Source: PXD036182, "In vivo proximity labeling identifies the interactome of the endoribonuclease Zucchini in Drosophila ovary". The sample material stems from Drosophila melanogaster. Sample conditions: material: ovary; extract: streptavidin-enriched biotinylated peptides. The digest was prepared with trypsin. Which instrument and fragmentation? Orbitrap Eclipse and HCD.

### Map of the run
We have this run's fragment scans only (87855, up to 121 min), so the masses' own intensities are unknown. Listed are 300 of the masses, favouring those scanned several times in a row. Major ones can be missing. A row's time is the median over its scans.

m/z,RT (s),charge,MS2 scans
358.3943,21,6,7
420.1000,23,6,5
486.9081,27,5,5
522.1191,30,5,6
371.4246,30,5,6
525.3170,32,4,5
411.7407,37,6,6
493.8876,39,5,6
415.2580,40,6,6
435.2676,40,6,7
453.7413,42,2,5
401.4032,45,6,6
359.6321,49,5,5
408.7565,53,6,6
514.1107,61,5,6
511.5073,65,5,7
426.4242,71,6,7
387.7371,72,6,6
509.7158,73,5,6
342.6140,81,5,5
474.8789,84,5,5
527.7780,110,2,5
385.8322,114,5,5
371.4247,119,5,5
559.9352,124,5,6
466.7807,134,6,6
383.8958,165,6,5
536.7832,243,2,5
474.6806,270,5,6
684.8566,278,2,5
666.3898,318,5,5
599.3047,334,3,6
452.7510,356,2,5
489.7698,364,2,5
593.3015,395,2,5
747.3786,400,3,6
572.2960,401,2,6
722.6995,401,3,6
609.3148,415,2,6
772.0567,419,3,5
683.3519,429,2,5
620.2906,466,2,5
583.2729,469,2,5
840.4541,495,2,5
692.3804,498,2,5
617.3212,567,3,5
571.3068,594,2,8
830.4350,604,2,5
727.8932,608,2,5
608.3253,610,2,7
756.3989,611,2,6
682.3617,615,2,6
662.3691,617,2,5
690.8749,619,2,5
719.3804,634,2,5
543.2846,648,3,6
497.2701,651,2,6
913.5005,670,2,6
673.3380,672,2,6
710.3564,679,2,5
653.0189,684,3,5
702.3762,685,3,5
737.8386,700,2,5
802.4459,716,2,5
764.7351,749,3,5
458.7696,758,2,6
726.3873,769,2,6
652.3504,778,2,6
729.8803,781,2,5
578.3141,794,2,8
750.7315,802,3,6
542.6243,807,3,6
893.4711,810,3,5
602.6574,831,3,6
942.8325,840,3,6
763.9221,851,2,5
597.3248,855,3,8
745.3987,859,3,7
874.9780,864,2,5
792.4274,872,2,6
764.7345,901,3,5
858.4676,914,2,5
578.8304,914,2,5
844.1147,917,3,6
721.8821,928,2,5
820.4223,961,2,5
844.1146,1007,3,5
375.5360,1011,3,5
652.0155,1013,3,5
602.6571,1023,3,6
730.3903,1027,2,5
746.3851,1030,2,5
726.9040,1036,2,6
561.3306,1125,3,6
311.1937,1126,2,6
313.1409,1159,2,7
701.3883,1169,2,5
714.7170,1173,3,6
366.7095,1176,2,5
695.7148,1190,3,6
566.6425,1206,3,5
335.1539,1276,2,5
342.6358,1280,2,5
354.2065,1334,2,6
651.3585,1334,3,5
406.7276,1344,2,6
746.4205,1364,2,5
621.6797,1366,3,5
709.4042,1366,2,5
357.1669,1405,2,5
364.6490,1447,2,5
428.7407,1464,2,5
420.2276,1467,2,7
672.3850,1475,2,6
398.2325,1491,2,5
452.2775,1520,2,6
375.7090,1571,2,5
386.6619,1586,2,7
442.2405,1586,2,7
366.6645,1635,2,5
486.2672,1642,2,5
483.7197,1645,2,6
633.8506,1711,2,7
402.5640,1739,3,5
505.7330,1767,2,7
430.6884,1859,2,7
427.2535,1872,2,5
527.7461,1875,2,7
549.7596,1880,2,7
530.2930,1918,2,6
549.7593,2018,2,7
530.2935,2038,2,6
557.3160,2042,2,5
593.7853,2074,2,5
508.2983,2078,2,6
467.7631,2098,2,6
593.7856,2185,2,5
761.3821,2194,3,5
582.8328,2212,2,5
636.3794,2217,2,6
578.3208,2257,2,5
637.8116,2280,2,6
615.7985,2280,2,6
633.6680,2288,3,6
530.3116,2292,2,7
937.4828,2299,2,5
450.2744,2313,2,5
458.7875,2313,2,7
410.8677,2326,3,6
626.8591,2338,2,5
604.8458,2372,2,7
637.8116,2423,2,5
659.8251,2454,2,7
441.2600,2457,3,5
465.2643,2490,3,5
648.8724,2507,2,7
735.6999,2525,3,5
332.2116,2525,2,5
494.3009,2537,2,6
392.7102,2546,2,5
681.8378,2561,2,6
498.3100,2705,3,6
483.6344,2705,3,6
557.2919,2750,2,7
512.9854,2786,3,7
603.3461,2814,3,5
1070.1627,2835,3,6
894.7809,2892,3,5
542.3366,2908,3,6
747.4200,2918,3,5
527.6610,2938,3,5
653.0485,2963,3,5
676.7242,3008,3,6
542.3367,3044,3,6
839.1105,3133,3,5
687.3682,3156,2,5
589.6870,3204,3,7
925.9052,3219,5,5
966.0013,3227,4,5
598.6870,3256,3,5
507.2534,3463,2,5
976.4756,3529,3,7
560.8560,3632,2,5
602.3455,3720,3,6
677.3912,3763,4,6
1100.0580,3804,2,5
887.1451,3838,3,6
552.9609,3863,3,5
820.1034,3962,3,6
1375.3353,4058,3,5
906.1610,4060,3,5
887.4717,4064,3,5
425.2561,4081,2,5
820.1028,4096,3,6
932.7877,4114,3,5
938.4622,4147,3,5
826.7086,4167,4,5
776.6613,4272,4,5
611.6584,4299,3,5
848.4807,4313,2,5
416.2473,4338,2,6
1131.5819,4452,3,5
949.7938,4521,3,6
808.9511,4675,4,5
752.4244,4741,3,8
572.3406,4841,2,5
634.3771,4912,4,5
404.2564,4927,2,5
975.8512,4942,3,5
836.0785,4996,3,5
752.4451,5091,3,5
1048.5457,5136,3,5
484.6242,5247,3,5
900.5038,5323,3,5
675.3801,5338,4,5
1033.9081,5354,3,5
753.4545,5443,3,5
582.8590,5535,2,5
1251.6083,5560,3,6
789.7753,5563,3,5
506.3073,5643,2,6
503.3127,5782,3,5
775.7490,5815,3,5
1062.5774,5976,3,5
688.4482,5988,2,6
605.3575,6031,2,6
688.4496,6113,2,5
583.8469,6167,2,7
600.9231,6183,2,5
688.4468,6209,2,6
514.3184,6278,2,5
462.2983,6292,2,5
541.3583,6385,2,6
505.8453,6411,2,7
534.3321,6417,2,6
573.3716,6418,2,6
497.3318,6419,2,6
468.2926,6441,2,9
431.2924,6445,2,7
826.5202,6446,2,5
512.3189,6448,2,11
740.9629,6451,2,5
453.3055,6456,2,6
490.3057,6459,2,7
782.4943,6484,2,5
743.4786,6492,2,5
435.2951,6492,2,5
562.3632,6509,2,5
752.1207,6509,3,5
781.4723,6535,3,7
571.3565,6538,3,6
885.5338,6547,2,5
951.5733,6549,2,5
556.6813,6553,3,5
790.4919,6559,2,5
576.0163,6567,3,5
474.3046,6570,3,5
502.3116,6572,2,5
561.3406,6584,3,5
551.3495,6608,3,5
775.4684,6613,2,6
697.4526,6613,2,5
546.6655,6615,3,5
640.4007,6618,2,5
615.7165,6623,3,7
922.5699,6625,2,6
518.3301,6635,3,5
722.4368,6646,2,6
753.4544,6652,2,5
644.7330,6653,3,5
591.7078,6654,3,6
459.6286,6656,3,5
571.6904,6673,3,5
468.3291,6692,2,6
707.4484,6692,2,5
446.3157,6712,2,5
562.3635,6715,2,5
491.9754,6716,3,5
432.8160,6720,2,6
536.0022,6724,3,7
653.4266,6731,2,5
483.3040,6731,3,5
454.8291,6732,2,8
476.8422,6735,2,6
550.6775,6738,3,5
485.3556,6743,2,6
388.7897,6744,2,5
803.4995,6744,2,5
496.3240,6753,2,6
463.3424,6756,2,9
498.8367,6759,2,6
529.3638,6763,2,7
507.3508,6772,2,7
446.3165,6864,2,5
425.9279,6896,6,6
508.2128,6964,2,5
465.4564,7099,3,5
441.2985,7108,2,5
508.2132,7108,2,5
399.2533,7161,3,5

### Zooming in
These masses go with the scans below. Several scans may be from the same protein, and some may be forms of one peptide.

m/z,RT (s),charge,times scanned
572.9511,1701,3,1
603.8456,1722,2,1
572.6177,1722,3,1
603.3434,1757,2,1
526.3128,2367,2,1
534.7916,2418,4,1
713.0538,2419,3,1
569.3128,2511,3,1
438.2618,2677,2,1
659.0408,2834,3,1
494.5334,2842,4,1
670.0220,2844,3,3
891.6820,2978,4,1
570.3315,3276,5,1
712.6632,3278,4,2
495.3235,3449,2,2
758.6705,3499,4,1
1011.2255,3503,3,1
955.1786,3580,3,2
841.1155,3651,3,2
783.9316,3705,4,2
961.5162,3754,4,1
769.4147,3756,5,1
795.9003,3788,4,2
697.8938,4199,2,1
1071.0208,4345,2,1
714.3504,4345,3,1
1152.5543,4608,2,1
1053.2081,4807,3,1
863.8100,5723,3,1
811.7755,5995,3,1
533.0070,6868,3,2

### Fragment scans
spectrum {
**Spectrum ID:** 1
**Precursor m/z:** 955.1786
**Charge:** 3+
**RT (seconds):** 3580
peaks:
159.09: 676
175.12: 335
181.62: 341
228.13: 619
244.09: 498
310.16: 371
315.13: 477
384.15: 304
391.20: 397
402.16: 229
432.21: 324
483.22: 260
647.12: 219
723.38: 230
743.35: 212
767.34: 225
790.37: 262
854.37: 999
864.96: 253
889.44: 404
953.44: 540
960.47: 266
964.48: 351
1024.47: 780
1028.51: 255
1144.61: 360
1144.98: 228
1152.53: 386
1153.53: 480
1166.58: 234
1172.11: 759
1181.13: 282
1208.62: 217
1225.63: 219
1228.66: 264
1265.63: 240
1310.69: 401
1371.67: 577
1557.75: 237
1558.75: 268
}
Candidate sequences:
#1 VQYLPSWQRALRTEAIVEFVASGSR	highly likely
Fragment assignments:
- 175.12: y1
- 723.38: y7
- 228.13: b2
- 391.20: b3
- 864.96: b14^2+
- 1144.61: b19^2+
- 1172.11: y21-NH3^2+
- 1228.66: y22-NH3^2+
- 159.09: Imm-W

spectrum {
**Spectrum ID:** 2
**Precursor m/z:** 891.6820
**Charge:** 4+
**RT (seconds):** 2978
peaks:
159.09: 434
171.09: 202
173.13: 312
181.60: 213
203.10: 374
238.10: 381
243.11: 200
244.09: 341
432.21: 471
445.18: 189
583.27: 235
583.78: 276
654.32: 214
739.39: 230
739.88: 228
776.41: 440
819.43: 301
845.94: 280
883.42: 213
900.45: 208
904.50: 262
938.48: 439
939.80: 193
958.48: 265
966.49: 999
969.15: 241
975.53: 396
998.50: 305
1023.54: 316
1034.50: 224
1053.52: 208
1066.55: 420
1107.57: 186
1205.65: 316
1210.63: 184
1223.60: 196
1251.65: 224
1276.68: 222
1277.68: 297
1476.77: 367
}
Candidate sequences:
#1 ENFPEKYC[+57.0215]YTVSIGGQNVAEAMVAKGLATC[+57.0215]VR isolated at M+1	more likely than not
#2 EN[+0.9840]FPEKYC[+57.0215]YTVSIGGQNVAEAMVAKGLATC[+57.0215]VR	less likely
#3 ENFPEKYC[+57.0215]YTVSIGGQN[+0.9840]VAEAMVAKGLATC[+57.0215]VR	less likely
Fragment assignments, assuming the first:
- 776.41: y7
- 904.50: y8
- 975.53: y9
- 1205.65: y11
- 1276.68: y12
- 1476.77: y14
- 966.49: y19^2+
- 1066.55: y21^2+
- 244.09: b2
- 900.45: y17-H2O^2+
- 1107.57: y22-NH3^2+
- 243.11: int(GGQ)
- 1277.68: y12 M+1

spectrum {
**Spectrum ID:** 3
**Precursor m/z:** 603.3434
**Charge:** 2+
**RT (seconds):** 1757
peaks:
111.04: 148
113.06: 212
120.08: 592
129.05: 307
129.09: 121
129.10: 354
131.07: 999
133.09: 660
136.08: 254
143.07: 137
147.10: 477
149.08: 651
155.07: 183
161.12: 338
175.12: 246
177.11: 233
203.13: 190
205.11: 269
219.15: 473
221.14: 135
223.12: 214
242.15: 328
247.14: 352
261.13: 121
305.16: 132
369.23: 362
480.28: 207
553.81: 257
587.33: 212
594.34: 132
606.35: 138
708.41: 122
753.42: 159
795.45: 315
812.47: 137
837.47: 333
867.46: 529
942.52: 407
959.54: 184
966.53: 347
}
Candidate sequences:
#1 VFFSSIRPPR	almost certain
Fragment assignments:
- 175.12: y1
- 369.23: y3
- 812.47: y7
- 959.54: y8
- 480.28: y8^2+
- 553.81: y9^2+
- 247.14: b2
- 837.47: b7
- 708.41: y6-NH3
- 795.45: y7-NH3
- 942.52: y8-NH3
- 219.15: a2
- 594.34: p-H2O^2+
- 120.08: Imm-F
Likely also present: AAVVNFTSSLAK/2 at m/z 604.34, with b3 242.15, y6 606.35, y7 753.42, y8 867.46, y9 966.53

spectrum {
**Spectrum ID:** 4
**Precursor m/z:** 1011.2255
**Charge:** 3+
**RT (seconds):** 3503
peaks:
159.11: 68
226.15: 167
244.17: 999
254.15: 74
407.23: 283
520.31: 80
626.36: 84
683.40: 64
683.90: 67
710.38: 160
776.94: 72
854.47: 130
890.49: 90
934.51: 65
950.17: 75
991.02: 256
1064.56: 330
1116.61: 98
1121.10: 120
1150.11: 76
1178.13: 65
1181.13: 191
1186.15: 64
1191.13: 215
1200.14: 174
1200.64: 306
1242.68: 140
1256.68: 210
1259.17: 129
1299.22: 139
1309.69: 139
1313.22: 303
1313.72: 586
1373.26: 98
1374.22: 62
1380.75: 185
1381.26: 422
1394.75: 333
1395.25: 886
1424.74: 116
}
Candidate sequences:
#1 LLQRDVEIRLESVNNSNFIGTILYPK	highly likely
Fragment assignments:
- 244.17: y2
- 407.23: y3
- 520.31: y4
- 626.36: b5
- 854.47: b7
- 683.40: b11^2+
- 890.49: b15^2+
- 991.02: b17^2+
- 1064.56: b18^2+
- 1121.10: b19^2+
- 1200.14: b21^2+
- 1256.68: b22^2+
- 1313.22: b23^2+
- 1394.75: b24^2+
- 226.15: y2-H2O
- 1191.13: b21-H2O^2+
- 683.90: b11^2+ M+1
- 1200.64: b21^2+ M+1
- 1313.72: b23^2+ M+1
- 1395.25: b24^2+ M+1

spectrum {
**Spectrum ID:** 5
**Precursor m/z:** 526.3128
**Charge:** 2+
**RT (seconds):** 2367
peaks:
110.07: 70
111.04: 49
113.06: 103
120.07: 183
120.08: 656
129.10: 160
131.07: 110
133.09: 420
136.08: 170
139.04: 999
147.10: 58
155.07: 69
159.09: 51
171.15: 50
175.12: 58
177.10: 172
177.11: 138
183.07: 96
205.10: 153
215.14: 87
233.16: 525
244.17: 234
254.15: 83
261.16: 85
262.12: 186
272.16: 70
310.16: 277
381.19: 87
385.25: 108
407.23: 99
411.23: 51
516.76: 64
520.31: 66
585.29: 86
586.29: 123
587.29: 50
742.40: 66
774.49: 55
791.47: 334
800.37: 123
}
Relative to scan 4, this peptide measures about 1980.04 Da lighter. Recurring here: that scan's y2, y3 and y4.
Candidate sequences:
#1 FIGTILYPK	almost certain
Fragment assignments:
- 244.17: y2
- 407.23: y3
- 520.31: y4
- 791.47: y7
- 261.16: b2
- 129.10: y1-H2O
- 233.16: a2
- 254.15: int(IGT-H2O)
- 272.16: int(IGT)
- 385.25: int(IGTI)
- 120.08: Imm-F
- 136.08: Imm-Y

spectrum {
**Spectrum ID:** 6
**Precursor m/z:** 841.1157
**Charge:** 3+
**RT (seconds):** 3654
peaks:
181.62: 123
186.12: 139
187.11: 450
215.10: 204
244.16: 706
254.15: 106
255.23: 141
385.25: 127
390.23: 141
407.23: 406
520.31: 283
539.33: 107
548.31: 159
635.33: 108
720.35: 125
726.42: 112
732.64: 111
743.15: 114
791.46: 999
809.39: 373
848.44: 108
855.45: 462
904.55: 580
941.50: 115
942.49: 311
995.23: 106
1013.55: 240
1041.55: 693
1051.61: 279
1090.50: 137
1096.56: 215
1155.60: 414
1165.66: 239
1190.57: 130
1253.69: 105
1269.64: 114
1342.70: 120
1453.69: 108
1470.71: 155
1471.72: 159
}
Relative to scan 4, this peptide measures about 510.33 Da lighter. Recurring here: scan 4's y2, y3 and y4. Shifted by that mass, divided by the ion's charge: scan 4's b15^2+ to 635.33 (b11^2+ here), b18^2+ to 809.39 (b14^2+ here).
Candidate sequences:
#1 DVEIRLESVNNSNFIGTILYPK	almost certain
Fragment assignments:
- 244.16: y2
- 407.23: y3
- 520.31: y4
- 791.46: y7
- 904.55: y8
- 1051.61: y9
- 1165.66: y10
- 215.10: b2
- 726.42: b6
- 855.45: b7
- 942.49: b8
- 1041.55: b9
- 1155.60: b10
- 1269.64: b11
- 635.33: b11^2+
- 1470.71: b13
- 809.39: b14^2+
- 1453.69: b13-NH3
- 187.11: a2
- 1013.55: a9
- 385.25: int(IGTI)
- 1471.72: b13 M+1

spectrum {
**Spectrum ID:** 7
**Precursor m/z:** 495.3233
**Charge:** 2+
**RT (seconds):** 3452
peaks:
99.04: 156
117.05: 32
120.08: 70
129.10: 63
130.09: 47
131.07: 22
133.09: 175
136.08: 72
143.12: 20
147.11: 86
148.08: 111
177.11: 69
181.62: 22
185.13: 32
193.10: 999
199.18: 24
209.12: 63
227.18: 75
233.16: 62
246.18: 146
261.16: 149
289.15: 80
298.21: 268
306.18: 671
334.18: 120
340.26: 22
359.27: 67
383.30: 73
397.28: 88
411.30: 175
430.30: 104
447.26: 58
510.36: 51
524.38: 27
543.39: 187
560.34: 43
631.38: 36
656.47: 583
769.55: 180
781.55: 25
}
Candidate sequences:
#1 [+57.0215]-YLILAIVK	highly likely
Fragment assignments:
- 147.11: y1
- 246.18: y2
- 359.27: y3
- 430.30: y4
- 543.39: y5
- 656.47: y6
- 769.55: y7
- 334.18: b2
- 447.26: b3
- 560.34: b4
- 631.38: b5
- 129.10: y1-H2O
- 130.09: y1-NH3
- 193.10: a1
- 306.18: a2
- 185.13: int(LA)
- 199.18: int(LI-CO)
- 227.18: int(LI)
- 298.21: int(ILA)
- 340.26: int(LIL)
- 397.28: int(LAIV)
- 411.30: int(LILA)
- 136.08: Imm-Y

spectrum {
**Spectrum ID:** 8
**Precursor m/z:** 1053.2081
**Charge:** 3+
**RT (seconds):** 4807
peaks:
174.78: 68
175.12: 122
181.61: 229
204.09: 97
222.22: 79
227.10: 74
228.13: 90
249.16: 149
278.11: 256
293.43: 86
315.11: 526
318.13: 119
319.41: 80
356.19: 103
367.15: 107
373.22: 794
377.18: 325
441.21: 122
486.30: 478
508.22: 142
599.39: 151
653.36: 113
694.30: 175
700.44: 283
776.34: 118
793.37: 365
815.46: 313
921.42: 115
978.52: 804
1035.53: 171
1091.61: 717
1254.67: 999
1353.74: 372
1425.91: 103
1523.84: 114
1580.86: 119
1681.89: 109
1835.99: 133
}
Candidate sequences:
#1 YNVMWVQGSSVAGPTGGLVYIYDTILPTR	almost certain
Fragment assignments:
- 175.12: y1
- 373.22: y3
- 486.30: y4
- 599.39: y5
- 700.44: y6
- 815.46: y7
- 978.52: y8
- 1091.61: y9
- 1254.67: y10
- 1353.74: y11
- 1523.84: y13
- 1580.86: y14
- 1835.99: y17
- 278.11: b2
- 377.18: b3
- 508.22: b4
- 694.30: b5
- 793.37: b6
- 921.42: b7
- 356.19: y3-NH3
- 776.34: b6-NH3
- 228.13: int(VQ)
- 318.13: int(MW)

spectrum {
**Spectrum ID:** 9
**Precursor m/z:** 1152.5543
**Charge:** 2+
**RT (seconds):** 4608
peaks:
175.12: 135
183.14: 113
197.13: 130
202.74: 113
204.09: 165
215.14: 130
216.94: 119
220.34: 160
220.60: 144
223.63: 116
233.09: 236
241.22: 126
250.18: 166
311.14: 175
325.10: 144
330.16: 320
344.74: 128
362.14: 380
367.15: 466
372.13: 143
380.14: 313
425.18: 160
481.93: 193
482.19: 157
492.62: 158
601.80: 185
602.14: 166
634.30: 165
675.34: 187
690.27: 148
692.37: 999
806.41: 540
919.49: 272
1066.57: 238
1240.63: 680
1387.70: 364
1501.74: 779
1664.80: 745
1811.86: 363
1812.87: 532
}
Candidate sequences:
#1 YSEIFYNFSSFLNPGSIYR	almost certain
Fragment assignments:
- 175.12: y1
- 692.37: y6
- 806.41: y7
- 919.49: y8
- 1066.57: y9
- 1240.63: y11
- 1387.70: y12
- 1501.74: y13
- 1664.80: y14
- 1811.86: y15
- 380.14: b3
- 675.34: y6-NH3
- 233.09: b2-H2O
- 362.14: b3-H2O
- 311.14: int(FY)
- 330.16: int(SEI)
- 425.18: int(FYN)
- 1812.87: y15 M+1

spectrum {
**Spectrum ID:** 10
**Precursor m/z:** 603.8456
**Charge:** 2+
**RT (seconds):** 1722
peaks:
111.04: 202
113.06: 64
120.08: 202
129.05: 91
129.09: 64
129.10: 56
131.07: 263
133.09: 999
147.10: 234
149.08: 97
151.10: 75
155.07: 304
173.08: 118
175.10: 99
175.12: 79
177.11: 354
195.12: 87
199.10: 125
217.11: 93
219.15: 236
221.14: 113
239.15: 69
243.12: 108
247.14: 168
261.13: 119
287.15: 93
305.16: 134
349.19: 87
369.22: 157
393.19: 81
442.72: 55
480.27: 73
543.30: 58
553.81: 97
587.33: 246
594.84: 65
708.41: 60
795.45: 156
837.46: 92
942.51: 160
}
Candidate sequences:
#1 VFFSSIRPPR isolated at M+1	highly likely
Fragment assignments:
- 175.12: y1
- 369.22: y3
- 480.27: y8^2+
- 553.81: y9^2+
- 247.14: b2
- 837.46: b7
- 708.41: y6-NH3
- 795.45: y7-NH3
- 942.51: y8-NH3
- 219.15: a2
- 120.08: Imm-F

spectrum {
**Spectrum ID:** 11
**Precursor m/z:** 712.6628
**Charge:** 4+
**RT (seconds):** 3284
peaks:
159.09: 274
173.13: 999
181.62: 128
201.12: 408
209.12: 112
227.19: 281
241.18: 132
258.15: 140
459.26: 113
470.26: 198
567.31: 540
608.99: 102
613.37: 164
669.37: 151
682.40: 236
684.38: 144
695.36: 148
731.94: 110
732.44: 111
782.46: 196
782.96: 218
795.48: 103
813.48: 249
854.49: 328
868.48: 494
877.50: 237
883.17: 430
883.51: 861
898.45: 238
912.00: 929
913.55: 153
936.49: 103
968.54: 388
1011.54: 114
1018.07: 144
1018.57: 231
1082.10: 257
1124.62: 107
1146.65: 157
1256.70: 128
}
Candidate sequences:
#1 SLSGIVKQVLSGDTVVIRATKGAPPPEK	highly likely
Fragment assignments:
- 470.26: y4
- 567.31: y5
- 695.36: y7
- 682.40: y13^2+
- 731.94: y14^2+
- 782.46: y15^2+
- 868.48: y17^2+
- 912.00: y18^2+
- 968.54: y19^2+
- 1018.07: y20^2+
- 1082.10: y21^2+
- 883.17: y26^3+
- 201.12: b2
- 813.48: b8
- 258.15: y2-H2O
- 795.48: b8-H2O
- 684.38: b14-H2O^2+
- 173.13: a2
- 732.44: y14^2+ M+1
- 782.96: y15^2+ M+1
- 883.51: y26^3+ M+1
- 1018.57: y20^2+ M+1

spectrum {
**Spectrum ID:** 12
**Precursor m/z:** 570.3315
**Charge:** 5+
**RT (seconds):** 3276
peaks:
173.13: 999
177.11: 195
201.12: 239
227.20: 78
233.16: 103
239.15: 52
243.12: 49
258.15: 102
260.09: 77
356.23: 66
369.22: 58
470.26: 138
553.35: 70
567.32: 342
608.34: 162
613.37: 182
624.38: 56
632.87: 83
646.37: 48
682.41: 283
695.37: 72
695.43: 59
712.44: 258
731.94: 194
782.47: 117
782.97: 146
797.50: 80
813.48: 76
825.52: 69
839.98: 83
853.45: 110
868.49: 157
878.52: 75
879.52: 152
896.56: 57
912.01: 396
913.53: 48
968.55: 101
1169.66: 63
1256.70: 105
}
Same neutral mass as scan 11, in a different charge state and at about the same time. Shared peaks include scan 11's y5, y7, y13^2+, y14^2+, y15^2+, y17^2+, y18^2+ and y19^2+.
Candidate sequences:
#1 SLSGIVKQVLSGDTVVIRATKGAPPPEK	highly likely
Fragment assignments:
- 470.26: y4
- 567.32: y5
- 695.37: y7
- 632.87: y12^2+
- 682.41: y13^2+
- 731.94: y14^2+
- 782.47: y15^2+
- 839.98: y16^2+
- 868.49: y17^2+
- 912.01: y18^2+
- 608.34: y18^3+
- 968.55: y19^2+
- 201.12: b2
- 813.48: b8
- 258.15: y2-H2O
- 173.13: a2
- 260.09: int(SGD)
- 356.23: int(VKQ)
- 782.97: y15^2+ M+1

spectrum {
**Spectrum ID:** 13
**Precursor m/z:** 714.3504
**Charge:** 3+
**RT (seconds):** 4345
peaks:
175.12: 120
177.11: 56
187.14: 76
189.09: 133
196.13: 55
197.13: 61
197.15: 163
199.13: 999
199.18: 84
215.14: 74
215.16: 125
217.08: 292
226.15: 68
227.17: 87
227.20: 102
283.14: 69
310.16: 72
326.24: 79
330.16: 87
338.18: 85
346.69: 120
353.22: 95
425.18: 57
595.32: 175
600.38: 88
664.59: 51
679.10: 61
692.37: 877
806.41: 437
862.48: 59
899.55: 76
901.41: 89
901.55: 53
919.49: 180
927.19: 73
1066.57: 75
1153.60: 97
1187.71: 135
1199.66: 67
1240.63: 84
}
Relative to scan 9, the neutral mass is about 163.06 Da lighter. Recurring here: scan 9's y1, y6, y7, y8, y9 and y11. Shifted by that mass: that scan's b3 to 217.08 (b2 here).
Candidate sequences:
#1 SEIFYNFSSFLNPGSIYR	almost certain
Fragment assignments:
- 175.12: y1
- 338.18: y2
- 595.32: y5
- 692.37: y6
- 346.69: y6^2+
- 806.41: y7
- 919.49: y8
- 1066.57: y9
- 1153.60: y10
- 1240.63: y11
- 217.08: b2
- 330.16: b3
- 901.41: b7
- 189.09: a2
- 425.18: int(FYN)

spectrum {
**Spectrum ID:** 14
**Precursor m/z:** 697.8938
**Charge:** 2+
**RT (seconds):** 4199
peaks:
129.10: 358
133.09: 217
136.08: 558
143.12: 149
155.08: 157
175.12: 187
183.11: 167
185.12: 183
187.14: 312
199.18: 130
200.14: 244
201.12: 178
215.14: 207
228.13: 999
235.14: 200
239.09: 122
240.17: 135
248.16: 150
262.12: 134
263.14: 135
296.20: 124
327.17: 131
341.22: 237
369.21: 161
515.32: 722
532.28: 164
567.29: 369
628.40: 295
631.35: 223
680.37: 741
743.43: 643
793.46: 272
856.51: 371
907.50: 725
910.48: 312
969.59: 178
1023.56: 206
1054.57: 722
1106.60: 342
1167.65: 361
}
Candidate sequences:
#1 INLFNIITQYR	almost certain
Fragment assignments:
- 175.12: y1
- 567.29: y4
- 680.37: y5
- 793.46: y6
- 907.50: y7
- 1054.57: y8
- 1167.65: y9
- 228.13: b2
- 341.22: b3
- 200.14: a2
- 187.14: int(IT-CO)
- 215.14: int(IT)
- 262.12: int(FN)
- 136.08: Imm-Y

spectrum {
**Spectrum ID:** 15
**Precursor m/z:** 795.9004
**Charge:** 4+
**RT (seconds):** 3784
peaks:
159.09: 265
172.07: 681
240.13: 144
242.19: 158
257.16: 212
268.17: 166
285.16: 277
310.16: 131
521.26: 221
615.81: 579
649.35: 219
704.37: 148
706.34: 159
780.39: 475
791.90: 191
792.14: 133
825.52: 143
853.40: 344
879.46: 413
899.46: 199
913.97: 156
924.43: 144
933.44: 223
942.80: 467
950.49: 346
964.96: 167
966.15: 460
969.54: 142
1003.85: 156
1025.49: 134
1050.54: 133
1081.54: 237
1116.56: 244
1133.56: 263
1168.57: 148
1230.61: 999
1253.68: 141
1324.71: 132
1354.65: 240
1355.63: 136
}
Candidate sequences:
#1 GNIAESLLREGLAKC[+57.0215]VDWSMAVMKTGTDK	highly likely
Fragment assignments:
- 521.26: y5
- 649.35: y6
- 780.39: y7
- 879.46: y8
- 950.49: y9
- 1081.54: y10
- 1168.57: y11
- 1354.65: y12
- 899.46: y24^3+
- 966.15: y26^3+
- 1003.85: y27^3+
- 172.07: b2
- 285.16: b3
- 1253.68: b12
- 1324.71: b13
- 913.97: b17^2+
- 257.16: a3
- 159.09: Imm-W
Likely also present: WLTATELENVPSLNDITWER/3 at m/z 796.40, with y5 704.37, y7 933.44, y9 1133.56, y10 1230.61

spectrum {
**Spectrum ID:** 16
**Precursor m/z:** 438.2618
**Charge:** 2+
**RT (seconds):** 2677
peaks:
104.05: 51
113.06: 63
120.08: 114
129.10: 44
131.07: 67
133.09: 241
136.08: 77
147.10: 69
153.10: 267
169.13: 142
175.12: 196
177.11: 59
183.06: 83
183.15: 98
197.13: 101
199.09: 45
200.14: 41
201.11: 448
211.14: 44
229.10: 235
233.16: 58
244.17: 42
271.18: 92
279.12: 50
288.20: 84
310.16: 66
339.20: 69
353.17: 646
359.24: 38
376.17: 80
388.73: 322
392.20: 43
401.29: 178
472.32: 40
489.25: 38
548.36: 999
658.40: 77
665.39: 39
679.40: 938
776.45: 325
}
Candidate sequences:
#1 VPMFIIR	almost certain
Fragment assignments:
- 175.12: y1
- 288.20: y2
- 401.29: y3
- 548.36: y4
- 679.40: y5
- 776.45: y6
- 388.73: y6^2+
- 197.13: b2
- 271.18: y2-NH3
- 310.16: b3-H2O
- 169.13: a2
- 201.11: int(PM-CO)
- 229.10: int(PM)
- 279.12: int(MF)
- 376.17: int(PMF)
- 392.20: int(MFI)
- 489.25: int(PMFI)
- 104.05: Imm-M
- 120.08: Imm-F

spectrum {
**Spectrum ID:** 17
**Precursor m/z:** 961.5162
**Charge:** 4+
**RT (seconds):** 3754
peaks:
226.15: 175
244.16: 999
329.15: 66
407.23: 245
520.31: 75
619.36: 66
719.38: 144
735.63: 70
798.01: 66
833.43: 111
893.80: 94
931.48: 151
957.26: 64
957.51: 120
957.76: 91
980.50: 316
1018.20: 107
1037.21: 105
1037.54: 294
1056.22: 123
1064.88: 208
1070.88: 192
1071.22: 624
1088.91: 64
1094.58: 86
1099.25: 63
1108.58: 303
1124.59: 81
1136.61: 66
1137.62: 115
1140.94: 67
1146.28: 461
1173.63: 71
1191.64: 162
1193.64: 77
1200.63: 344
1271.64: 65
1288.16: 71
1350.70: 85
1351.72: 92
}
Against scan 4, the neutral mass is about 811.38 Da heavier. Recurring here: scan 4's y2, y3 and y4.
Candidate sequences:
#1 YYVETRLLQRDVEIRLESVNNSNFIGTILYPK	highly likely
Fragment assignments:
- 244.16: y2
- 407.23: y3
- 520.31: y4
- 719.38: b11^2+
- 833.43: b13^2+
- 931.48: b23^3+
- 980.50: b24^3+
- 1018.20: b25^3+
- 1037.21: b26^3+
- 1070.88: b27^3+
- 1108.58: b28^3+
- 1146.28: b29^3+
- 1200.63: b30^3+
- 226.15: y2-H2O
- 1173.63: b19-NH3^2+
- 957.26: p-NH3^4+
- 957.51: p-NH3^4+ M+1
- 957.76: p-NH3^4+ M+2
- 1037.54: b26^3+ M+1
- 1071.22: b27^3+ M+1

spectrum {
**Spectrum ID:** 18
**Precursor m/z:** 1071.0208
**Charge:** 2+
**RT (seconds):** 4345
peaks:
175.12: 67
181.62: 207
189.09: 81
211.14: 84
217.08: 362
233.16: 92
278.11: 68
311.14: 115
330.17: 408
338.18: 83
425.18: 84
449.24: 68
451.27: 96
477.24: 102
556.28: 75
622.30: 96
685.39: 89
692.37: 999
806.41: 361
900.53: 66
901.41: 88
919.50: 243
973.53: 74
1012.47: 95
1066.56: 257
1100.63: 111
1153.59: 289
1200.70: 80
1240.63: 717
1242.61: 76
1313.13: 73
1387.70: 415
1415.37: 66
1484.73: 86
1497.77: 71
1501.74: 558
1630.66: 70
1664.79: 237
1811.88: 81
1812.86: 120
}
The same neutral mass as scan 13, at another charge and at about the same time. The peaks in common include that scan's y1, y2, y6, y7, y8, y9, y10 and y11.
Candidate sequences:
#1 SEIFYNFSSFLNPGSIYR	almost certain
Fragment assignments:
- 175.12: y1
- 338.18: y2
- 451.27: y3
- 692.37: y6
- 806.41: y7
- 919.50: y8
- 1066.56: y9
- 1153.59: y10
- 1240.63: y11
- 1387.70: y12
- 1501.74: y13
- 1664.79: y14
- 1811.88: y15
- 217.08: b2
- 330.17: b3
- 477.24: b4
- 901.41: b7
- 189.09: a2
- 449.24: a4
- 278.11: int(YN)
- 311.14: int(FY)
- 425.18: int(FYN)

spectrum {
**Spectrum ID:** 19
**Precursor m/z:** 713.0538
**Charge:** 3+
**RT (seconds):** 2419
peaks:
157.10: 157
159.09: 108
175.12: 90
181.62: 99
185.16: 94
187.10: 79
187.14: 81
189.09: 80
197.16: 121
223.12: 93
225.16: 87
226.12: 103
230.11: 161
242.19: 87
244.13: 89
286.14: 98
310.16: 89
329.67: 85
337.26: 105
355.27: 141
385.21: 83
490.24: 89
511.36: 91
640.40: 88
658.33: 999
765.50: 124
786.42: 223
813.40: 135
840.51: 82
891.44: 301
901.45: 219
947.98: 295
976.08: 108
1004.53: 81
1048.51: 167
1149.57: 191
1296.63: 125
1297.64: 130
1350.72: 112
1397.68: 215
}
Candidate sequences:
#1 KLIGVEVTFTFDKPANSNR isolated at M+1	almost certain
Fragment assignments:
- 175.12: y1
- 490.24: y4
- 658.33: y6
- 329.67: y6^2+
- 786.42: y7
- 901.45: y8
- 1048.51: y9
- 1149.57: y10
- 1296.63: y11
- 1397.68: y12
- 813.40: y14^2+
- 891.44: y16^2+
- 947.98: y17^2+
- 1004.53: y18^2+
- 242.19: b2
- 355.27: b3
- 511.36: b5
- 640.40: b6
- 840.51: b8
- 1350.72: b12
- 225.16: b2-NH3
- 337.26: b3-H2O
- 157.10: int(GV)
- 244.13: int(DK)
- 286.14: int(GVE)
- 385.21: int(GVEV)
- 1297.64: y11 M+1

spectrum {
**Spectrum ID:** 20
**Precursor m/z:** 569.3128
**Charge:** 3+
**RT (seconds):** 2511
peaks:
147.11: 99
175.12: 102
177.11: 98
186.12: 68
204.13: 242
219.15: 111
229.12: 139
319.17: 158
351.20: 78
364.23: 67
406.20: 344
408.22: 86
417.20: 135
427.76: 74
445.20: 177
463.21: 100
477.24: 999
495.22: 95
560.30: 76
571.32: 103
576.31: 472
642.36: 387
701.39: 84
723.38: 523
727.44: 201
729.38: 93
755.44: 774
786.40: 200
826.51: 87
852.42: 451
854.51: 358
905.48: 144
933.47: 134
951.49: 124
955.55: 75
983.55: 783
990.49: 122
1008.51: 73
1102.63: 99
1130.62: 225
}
Candidate sequences:
#1 ALRTEAIVEFVASGSR	almost certain
Fragment assignments:
- 175.12: y1
- 319.17: y3
- 406.20: y4
- 477.24: y5
- 576.31: y6
- 723.38: y7
- 852.42: y8
- 951.49: y9
- 571.32: b5
- 642.36: b6
- 755.44: b7
- 854.51: b8
- 427.76: b8^2+
- 983.55: b9
- 1130.62: b10
- 933.47: y9-H2O
- 727.44: a7
- 826.51: a8
- 955.55: a9
- 1102.63: a10
- 229.12: int(VE)
Likely also present: RWWSIGFGK/2 at m/z 568.80, with y1 147.11, y2 204.13, y3 351.20, y4 408.22, b5 729.38, b6 786.40, b8 990.49

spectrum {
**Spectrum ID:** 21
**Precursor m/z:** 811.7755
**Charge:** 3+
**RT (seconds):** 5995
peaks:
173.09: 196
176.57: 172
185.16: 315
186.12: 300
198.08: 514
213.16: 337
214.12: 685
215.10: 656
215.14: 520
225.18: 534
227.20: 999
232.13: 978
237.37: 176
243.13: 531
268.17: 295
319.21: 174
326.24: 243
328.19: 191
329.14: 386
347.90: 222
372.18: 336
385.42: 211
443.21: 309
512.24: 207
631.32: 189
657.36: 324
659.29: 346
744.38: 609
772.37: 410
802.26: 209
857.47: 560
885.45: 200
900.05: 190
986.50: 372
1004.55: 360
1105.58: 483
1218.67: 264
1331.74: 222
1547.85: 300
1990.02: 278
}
Candidate sequences:
#1 IEEATDILTFLSKSLNVDIVNV	highly likely
Fragment assignments:
- 232.13: y2
- 243.13: b2
- 372.18: b3
- 443.21: b4
- 659.29: b6
- 772.37: b7
- 885.45: b8
- 986.50: b9
- 1990.02: b18
- 214.12: y2-H2O
- 215.10: y2-NH3
- 215.14: a2
- 328.19: int(VDI)
- 329.14: int(NVD)

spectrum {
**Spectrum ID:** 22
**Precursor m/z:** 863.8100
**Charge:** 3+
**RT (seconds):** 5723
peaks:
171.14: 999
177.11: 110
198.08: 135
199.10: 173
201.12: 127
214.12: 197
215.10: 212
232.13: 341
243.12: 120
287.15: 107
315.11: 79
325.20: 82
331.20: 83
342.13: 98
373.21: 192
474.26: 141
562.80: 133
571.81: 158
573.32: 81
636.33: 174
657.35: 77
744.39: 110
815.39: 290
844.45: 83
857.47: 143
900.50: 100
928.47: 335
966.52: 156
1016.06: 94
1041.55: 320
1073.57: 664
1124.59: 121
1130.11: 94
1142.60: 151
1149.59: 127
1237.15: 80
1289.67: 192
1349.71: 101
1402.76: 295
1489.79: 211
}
Relative to scan 21, the neutral mass is about 156.10 Da heavier. Recurring here: that scan's y2. Shifted by that mass: that scan's b6 to 815.39 (b7 here), b7 to 928.47 (b8 here), b8 to 1041.55 (b9 here), b9 to 1142.60 (b10 here).
Candidate sequences:
#1 RIEEATDILTFLSKSLNVDIVNV	almost certain
Fragment assignments:
- 232.13: y2
- 331.20: y3
- 815.39: b7
- 928.47: b8
- 1041.55: b9
- 1142.60: b10
- 571.81: b10^2+
- 1289.67: b11
- 1402.76: b12
- 1489.79: b13
- 966.52: b17^2+
- 1016.06: b18^2+
- 1073.57: b19^2+
- 1130.11: b20^2+
- 214.12: y2-H2O
- 215.10: y2-NH3
- 1124.59: b10-H2O
- 562.80: b10-H2O^2+
- 636.33: b11-H2O^2+
- 844.45: b15-NH3^2+
- 900.50: b16-H2O^2+
- 201.12: int(LS)

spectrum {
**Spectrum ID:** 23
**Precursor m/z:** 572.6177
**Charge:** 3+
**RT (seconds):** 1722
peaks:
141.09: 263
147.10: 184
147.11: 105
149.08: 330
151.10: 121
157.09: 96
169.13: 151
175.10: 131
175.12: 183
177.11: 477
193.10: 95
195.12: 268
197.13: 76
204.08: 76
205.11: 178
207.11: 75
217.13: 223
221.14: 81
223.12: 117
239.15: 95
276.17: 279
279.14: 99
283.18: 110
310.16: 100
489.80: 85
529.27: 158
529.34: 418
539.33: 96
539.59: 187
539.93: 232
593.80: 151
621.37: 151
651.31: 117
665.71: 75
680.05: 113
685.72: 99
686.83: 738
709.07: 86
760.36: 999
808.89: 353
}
Candidate sequences:
#1 VPFADEARYYVETR	almost certain
Fragment assignments:
- 175.12: y1
- 276.17: y2
- 529.27: y8^2+
- 593.80: y9^2+
- 651.31: y10^2+
- 686.83: y11^2+
- 760.36: y12^2+
- 808.89: y13^2+
- 539.59: y13^3+
- 197.13: b2
- 169.13: a2
- 539.93: y13^3+ M+1

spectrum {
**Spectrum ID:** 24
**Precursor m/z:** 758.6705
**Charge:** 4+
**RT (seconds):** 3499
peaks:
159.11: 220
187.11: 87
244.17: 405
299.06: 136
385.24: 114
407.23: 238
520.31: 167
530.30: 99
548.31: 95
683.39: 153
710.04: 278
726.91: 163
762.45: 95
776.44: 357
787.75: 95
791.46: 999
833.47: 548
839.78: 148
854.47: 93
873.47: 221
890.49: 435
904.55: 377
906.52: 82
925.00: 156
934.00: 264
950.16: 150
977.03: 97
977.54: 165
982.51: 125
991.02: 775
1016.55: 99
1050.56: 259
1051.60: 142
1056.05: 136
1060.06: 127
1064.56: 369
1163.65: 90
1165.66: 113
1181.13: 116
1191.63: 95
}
The same neutral mass as scan 4, at another charge and at about the same time. Shared peaks include that scan's b7, b11^2+, b15^2+, b17^2+, b18^2+, y2, y3 and y4.
Candidate sequences:
#1 LLQRDVEIRLESVNNSNFIGTILYPK	almost certain
Fragment assignments:
- 244.17: y2
- 407.23: y3
- 520.31: y4
- 791.46: y7
- 904.55: y8
- 1165.66: y10
- 854.47: b7
- 683.39: b11^2+
- 726.91: b12^2+
- 776.44: b13^2+
- 833.47: b14^2+
- 890.49: b15^2+
- 934.00: b16^2+
- 991.02: b17^2+
- 1064.56: b18^2+
- 710.04: b18^3+
- 925.00: b16-H2O^2+
- 982.51: b17-NH3^2+
- 1056.05: b18-NH3^2+
- 1191.63: b21-NH3^2+
- 159.11: int(SV-CO)
- 187.11: int(SV)
- 385.24: int(IGTI)

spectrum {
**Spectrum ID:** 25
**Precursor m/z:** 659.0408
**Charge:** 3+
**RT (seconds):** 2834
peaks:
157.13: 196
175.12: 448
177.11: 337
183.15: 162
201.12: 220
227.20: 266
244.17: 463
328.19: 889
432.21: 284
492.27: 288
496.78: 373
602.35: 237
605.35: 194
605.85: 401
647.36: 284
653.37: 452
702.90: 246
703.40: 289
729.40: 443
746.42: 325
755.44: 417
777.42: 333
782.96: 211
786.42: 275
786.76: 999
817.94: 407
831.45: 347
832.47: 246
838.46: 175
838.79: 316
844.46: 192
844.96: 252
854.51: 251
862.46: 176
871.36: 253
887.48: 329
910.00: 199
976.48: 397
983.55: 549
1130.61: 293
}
Relative to scan 20, this peptide measures about 269.18 Da heavier. Shared peaks include scan 20's b7, b8, b9, b10 and y1. Shifted by that mass: scan 20's y5 to 746.42 (y7 here).
Candidate sequences:
#1 ALRTEAIVEFVASGSRLR	almost certain
Fragment assignments:
- 175.12: y1
- 746.42: y7
- 496.78: y9^2+
- 702.90: y13^2+
- 817.94: y15^2+
- 755.44: b7
- 854.51: b8
- 983.55: b9
- 492.27: b9^2+
- 1130.61: b10
- 844.46: b16^2+
- 729.40: y7-NH3
- 887.48: y16-NH3^2+
- 157.13: a2
- 703.40: y13^2+ M+1
- 844.96: b16^2+ M+1

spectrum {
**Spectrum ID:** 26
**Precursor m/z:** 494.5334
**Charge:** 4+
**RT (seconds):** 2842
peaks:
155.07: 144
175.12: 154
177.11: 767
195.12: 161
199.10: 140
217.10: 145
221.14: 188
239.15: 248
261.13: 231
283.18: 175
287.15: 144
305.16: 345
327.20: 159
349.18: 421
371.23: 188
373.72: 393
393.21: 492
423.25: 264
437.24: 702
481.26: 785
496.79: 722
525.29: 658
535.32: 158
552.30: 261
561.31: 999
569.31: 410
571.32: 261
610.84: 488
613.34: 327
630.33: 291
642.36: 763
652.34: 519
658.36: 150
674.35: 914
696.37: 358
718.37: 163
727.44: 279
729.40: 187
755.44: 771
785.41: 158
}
Same neutral mass as scan 25, at another charge and at about the same time. Shared peaks include scan 25's b7, y1 and y9^2+.
Candidate sequences:
#1 ALRTEAIVEFVASGSRLR	highly likely
Fragment assignments:
- 175.12: y1
- 373.72: y7^2+
- 423.25: y8^2+
- 496.79: y9^2+
- 561.31: y10^2+
- 610.84: y11^2+
- 571.32: b5
- 642.36: b6
- 755.44: b7
- 658.36: y6-NH3
- 729.40: y7-NH3
- 552.30: y10-H2O^2+
- 727.44: a7

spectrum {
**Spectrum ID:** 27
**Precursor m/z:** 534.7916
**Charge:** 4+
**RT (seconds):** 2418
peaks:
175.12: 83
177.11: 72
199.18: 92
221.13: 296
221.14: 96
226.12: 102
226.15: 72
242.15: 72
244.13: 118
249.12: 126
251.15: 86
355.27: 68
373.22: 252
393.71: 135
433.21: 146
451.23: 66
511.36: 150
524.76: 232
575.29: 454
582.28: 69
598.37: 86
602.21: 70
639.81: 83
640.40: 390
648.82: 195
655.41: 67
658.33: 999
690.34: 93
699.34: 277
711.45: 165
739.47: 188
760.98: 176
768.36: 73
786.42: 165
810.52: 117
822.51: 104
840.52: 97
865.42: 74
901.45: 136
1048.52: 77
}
Candidate sequences:
#1 KLIGVEVTFTFDKPANSNR	almost certain
Fragment assignments:
- 175.12: y1
- 658.33: y6
- 786.42: y7
- 393.71: y7^2+
- 901.45: y8
- 451.23: y8^2+
- 1048.52: y9
- 524.76: y9^2+
- 575.29: y10^2+
- 648.82: y11^2+
- 699.34: y12^2+
- 355.27: b3
- 511.36: b5
- 640.40: b6
- 739.47: b7
- 840.52: b8
- 639.81: y11-H2O^2+
- 690.34: y12-H2O^2+
- 822.51: b8-H2O
- 221.13: int(TF-CO)
- 226.15: int(KP)
- 244.13: int(DK)
- 249.12: int(TF)

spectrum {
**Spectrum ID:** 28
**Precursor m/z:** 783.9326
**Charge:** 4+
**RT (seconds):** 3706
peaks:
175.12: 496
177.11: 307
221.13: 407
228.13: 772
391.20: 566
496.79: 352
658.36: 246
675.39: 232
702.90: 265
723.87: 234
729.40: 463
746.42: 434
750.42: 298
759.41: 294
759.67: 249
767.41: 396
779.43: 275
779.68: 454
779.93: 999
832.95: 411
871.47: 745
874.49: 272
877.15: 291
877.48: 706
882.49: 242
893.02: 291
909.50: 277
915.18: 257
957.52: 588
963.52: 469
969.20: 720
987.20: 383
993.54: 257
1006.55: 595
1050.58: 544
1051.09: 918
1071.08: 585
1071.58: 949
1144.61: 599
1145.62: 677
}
Compared with scan 1, the neutral mass is about 269.19 Da heavier. Recurring here: scan 1's b2, b3, b19^2+ and y1.
Candidate sequences:
#1 VQYLPSWQRALRTEAIVEFVASGSRLR	highly likely
Fragment assignments:
- 175.12: y1
- 675.39: y6
- 746.42: y7
- 496.79: y9^2+
- 702.90: y13^2+
- 877.15: y23^3+
- 969.20: y25^3+
- 228.13: b2
- 391.20: b3
- 1006.55: b17^2+
- 1071.08: b18^2+
- 1144.61: b19^2+
- 658.36: y6-NH3
- 729.40: y7-NH3
- 779.43: p-H2O^4+
- 779.68: p-NH3^4+
- 779.93: p-NH3^4+ M+1
- 877.48: y23^3+ M+1
- 1071.58: b18^2+ M+1

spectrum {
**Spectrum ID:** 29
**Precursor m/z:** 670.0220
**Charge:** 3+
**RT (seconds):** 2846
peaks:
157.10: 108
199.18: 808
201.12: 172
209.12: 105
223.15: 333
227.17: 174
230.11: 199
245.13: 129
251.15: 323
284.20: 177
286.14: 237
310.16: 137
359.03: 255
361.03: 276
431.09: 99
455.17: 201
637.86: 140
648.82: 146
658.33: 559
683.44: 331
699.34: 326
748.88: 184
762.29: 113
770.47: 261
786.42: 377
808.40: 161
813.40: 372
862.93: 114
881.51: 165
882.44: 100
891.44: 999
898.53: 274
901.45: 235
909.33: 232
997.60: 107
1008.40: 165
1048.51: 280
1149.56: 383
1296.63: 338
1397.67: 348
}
Compared with scan 27, this peptide measures about 128.09 Da lighter. Shared peaks include that scan's y6, y7, y8, y9, y11^2+ and y12^2+. Moved by the same mass: that scan's b3 to 227.17 (b2 here).
Candidate sequences:
#1 LIGVEVTFTFDKPANSNR	almost certain
Fragment assignments:
- 658.33: y6
- 786.42: y7
- 901.45: y8
- 1048.51: y9
- 1149.56: y10
- 1296.63: y11
- 648.82: y11^2+
- 1397.67: y12
- 699.34: y12^2+
- 748.88: y13^2+
- 813.40: y14^2+
- 862.93: y15^2+
- 891.44: y16^2+
- 227.17: b2
- 284.20: b3
- 882.44: y16-H2O^2+
- 199.18: a2
- 157.10: int(GV)
- 201.12: int(VT)
- 286.14: int(GVE)

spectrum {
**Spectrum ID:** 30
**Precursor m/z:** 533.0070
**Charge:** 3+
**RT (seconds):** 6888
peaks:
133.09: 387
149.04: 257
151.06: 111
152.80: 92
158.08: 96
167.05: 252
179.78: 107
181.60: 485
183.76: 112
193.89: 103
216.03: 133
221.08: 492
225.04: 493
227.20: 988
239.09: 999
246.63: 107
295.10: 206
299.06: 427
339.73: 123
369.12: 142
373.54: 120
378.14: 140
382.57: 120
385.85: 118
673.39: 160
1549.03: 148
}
Candidate sequences: unidentified

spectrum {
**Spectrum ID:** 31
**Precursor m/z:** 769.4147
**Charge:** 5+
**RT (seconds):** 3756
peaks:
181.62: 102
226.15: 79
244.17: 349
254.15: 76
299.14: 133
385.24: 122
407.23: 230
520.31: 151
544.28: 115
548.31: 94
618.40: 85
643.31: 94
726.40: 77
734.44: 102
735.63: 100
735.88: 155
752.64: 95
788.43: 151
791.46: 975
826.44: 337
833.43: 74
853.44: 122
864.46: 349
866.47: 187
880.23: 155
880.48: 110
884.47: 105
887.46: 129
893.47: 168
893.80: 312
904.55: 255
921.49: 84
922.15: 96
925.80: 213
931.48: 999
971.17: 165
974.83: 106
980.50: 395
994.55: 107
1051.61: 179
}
The same neutral mass as scan 17, in a different charge state and at about the same time. Recurring here: scan 17's b13^2+, b23^3+, b24^3+, y2, y3 and y4.
Candidate sequences:
#1 YYVETRLLQRDVEIRLESVNNSNFIGTILYPK	highly likely
Fragment assignments:
- 244.17: y2
- 407.23: y3
- 520.31: y4
- 734.44: y6
- 791.46: y7
- 904.55: y8
- 1051.61: y9
- 833.43: b13^2+
- 726.40: b17^3+
- 788.43: b19^3+
- 826.44: b20^3+
- 864.46: b21^3+
- 893.47: b22^3+
- 931.48: b23^3+
- 980.50: b24^3+
- 226.15: y2-H2O
- 299.14: a2
- 385.24: int(IGTI)
- 893.80: b22^3+ M+1

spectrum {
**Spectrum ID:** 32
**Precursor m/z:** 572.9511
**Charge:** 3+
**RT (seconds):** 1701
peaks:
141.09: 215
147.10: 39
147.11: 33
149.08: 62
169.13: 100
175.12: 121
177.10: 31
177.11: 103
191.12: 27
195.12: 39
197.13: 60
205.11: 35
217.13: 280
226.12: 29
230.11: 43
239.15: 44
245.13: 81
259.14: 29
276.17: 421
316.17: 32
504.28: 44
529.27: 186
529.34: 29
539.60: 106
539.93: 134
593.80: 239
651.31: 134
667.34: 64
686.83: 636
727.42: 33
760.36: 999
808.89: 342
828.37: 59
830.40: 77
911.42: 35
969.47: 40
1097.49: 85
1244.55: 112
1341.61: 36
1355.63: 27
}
Candidate sequences:
#1 VPFADEARYYVETR isolated at M+1	almost certain
Fragment assignments:
- 175.12: y1
- 276.17: y2
- 504.28: y4
- 667.34: y5
- 830.40: y6
- 529.27: y8^2+
- 593.80: y9^2+
- 651.31: y10^2+
- 686.83: y11^2+
- 760.36: y12^2+
- 808.89: y13^2+
- 539.60: y13^3+
- 197.13: b2
- 259.14: y2-NH3
- 969.47: y7-NH3
- 1355.63: y11-NH3
- 169.13: a2
- 217.13: int(PF-CO)
- 245.13: int(PF)
- 316.17: int(PFA)
- 539.93: y13^3+ M+1

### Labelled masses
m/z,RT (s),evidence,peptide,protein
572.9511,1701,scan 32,VPFADEARYYVETR isolated at M+1,Tudor-SN
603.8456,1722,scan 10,VFFSSIRPPR isolated at M+1,Tudor-SN
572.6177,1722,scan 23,VPFADEARYYVETR,Tudor-SN
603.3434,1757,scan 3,VFFSSIRPPR,Tudor-SN
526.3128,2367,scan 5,FIGTILYPK,Tudor-SN
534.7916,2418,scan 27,KLIGVEVTFTFDKPANSNR,Tudor-SN
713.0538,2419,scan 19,KLIGVEVTFTFDKPANSNR isolated at M+1,Tudor-SN
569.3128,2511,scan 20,ALRTEAIVEFVASGSR,Tudor-SN
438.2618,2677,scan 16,VPMFIIR,Prolyl endopeptidase (Q9VKW5)
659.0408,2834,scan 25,ALRTEAIVEFVASGSRLR,Tudor-SN
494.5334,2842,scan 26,ALRTEAIVEFVASGSRLR,Tudor-SN
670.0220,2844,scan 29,LIGVEVTFTFDKPANSNR,Tudor-SN
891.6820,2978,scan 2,ENFPEKYC[+57.0215]YTVSIGGQNVAEAMVAKGLATC[+57.0215]VR isolated at M+1 (uncertain),"Tudor-SN, if the peptide is right"
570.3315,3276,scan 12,SLSGIVKQVLSGDTVVIRATKGAPPPEK,Tudor-SN
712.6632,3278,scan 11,SLSGIVKQVLSGDTVVIRATKGAPPPEK,Tudor-SN
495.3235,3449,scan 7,[+57.0215]-YLILAIVK,Prolyl endopeptidase (Q9VKW5)
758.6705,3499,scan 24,LLQRDVEIRLESVNNSNFIGTILYPK,Tudor-SN
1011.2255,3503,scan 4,LLQRDVEIRLESVNNSNFIGTILYPK,Tudor-SN
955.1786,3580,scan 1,VQYLPSWQRALRTEAIVEFVASGSR,Tudor-SN
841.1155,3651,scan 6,DVEIRLESVNNSNFIGTILYPK,Tudor-SN
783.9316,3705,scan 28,VQYLPSWQRALRTEAIVEFVASGSRLR,Tudor-SN
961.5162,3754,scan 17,YYVETRLLQRDVEIRLESVNNSNFIGTILYPK,Tudor-SN
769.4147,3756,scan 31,YYVETRLLQRDVEIRLESVNNSNFIGTILYPK,Tudor-SN
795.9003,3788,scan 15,GNIAESLLREGLAKC[+57.0215]VDWSMAVMKTGTDK,Tudor-SN
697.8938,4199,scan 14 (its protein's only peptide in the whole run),INLFNIITQYR,Cog8 (rests on one peptide)
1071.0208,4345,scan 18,SEIFYNFSSFLNPGSIYR,Prolyl endopeptidase (Q9VKW5)
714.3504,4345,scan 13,SEIFYNFSSFLNPGSIYR,Prolyl endopeptidase (Q9VKW5)
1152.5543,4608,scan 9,YSEIFYNFSSFLNPGSIYR,Prolyl endopeptidase (Q9VKW5)
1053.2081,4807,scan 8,YNVMWVQGSSVAGPTGGLVYIYDTILPTR,mRpL3
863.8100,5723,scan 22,RIEEATDILTFLSKSLNVDIVNV,Prolyl endopeptidase (Q9VKW5)
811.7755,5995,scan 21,IEEATDILTFLSKSLNVDIVNV,Prolyl endopeptidase (Q9VKW5)
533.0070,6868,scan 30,no label,-

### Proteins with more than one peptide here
- Scans 1, 3, 4, 5, 6, 10, 11, 12, 15, 17, 19, 20, 23, 24, 25, 26, 27, 28, 29, 31 and 32: 14 peptides of Staphylococcal nuclease domain-containing protein 1 (Tudor-SN, Q9W0S7). These scans cover residues 24-51, 90-108, 247-315, 373-382 and 525-551 of its 926 residues. Scan 2 may belong here too.
- Scans 7, 9, 13, 16, 18, 21 and 22: 6 peptides of Prolyl endopeptidase (Dmel\CG5355, Q9VKW5). These scans cover residues 292-299, 435-453, 496-502 and 734-756 of its 756 residues.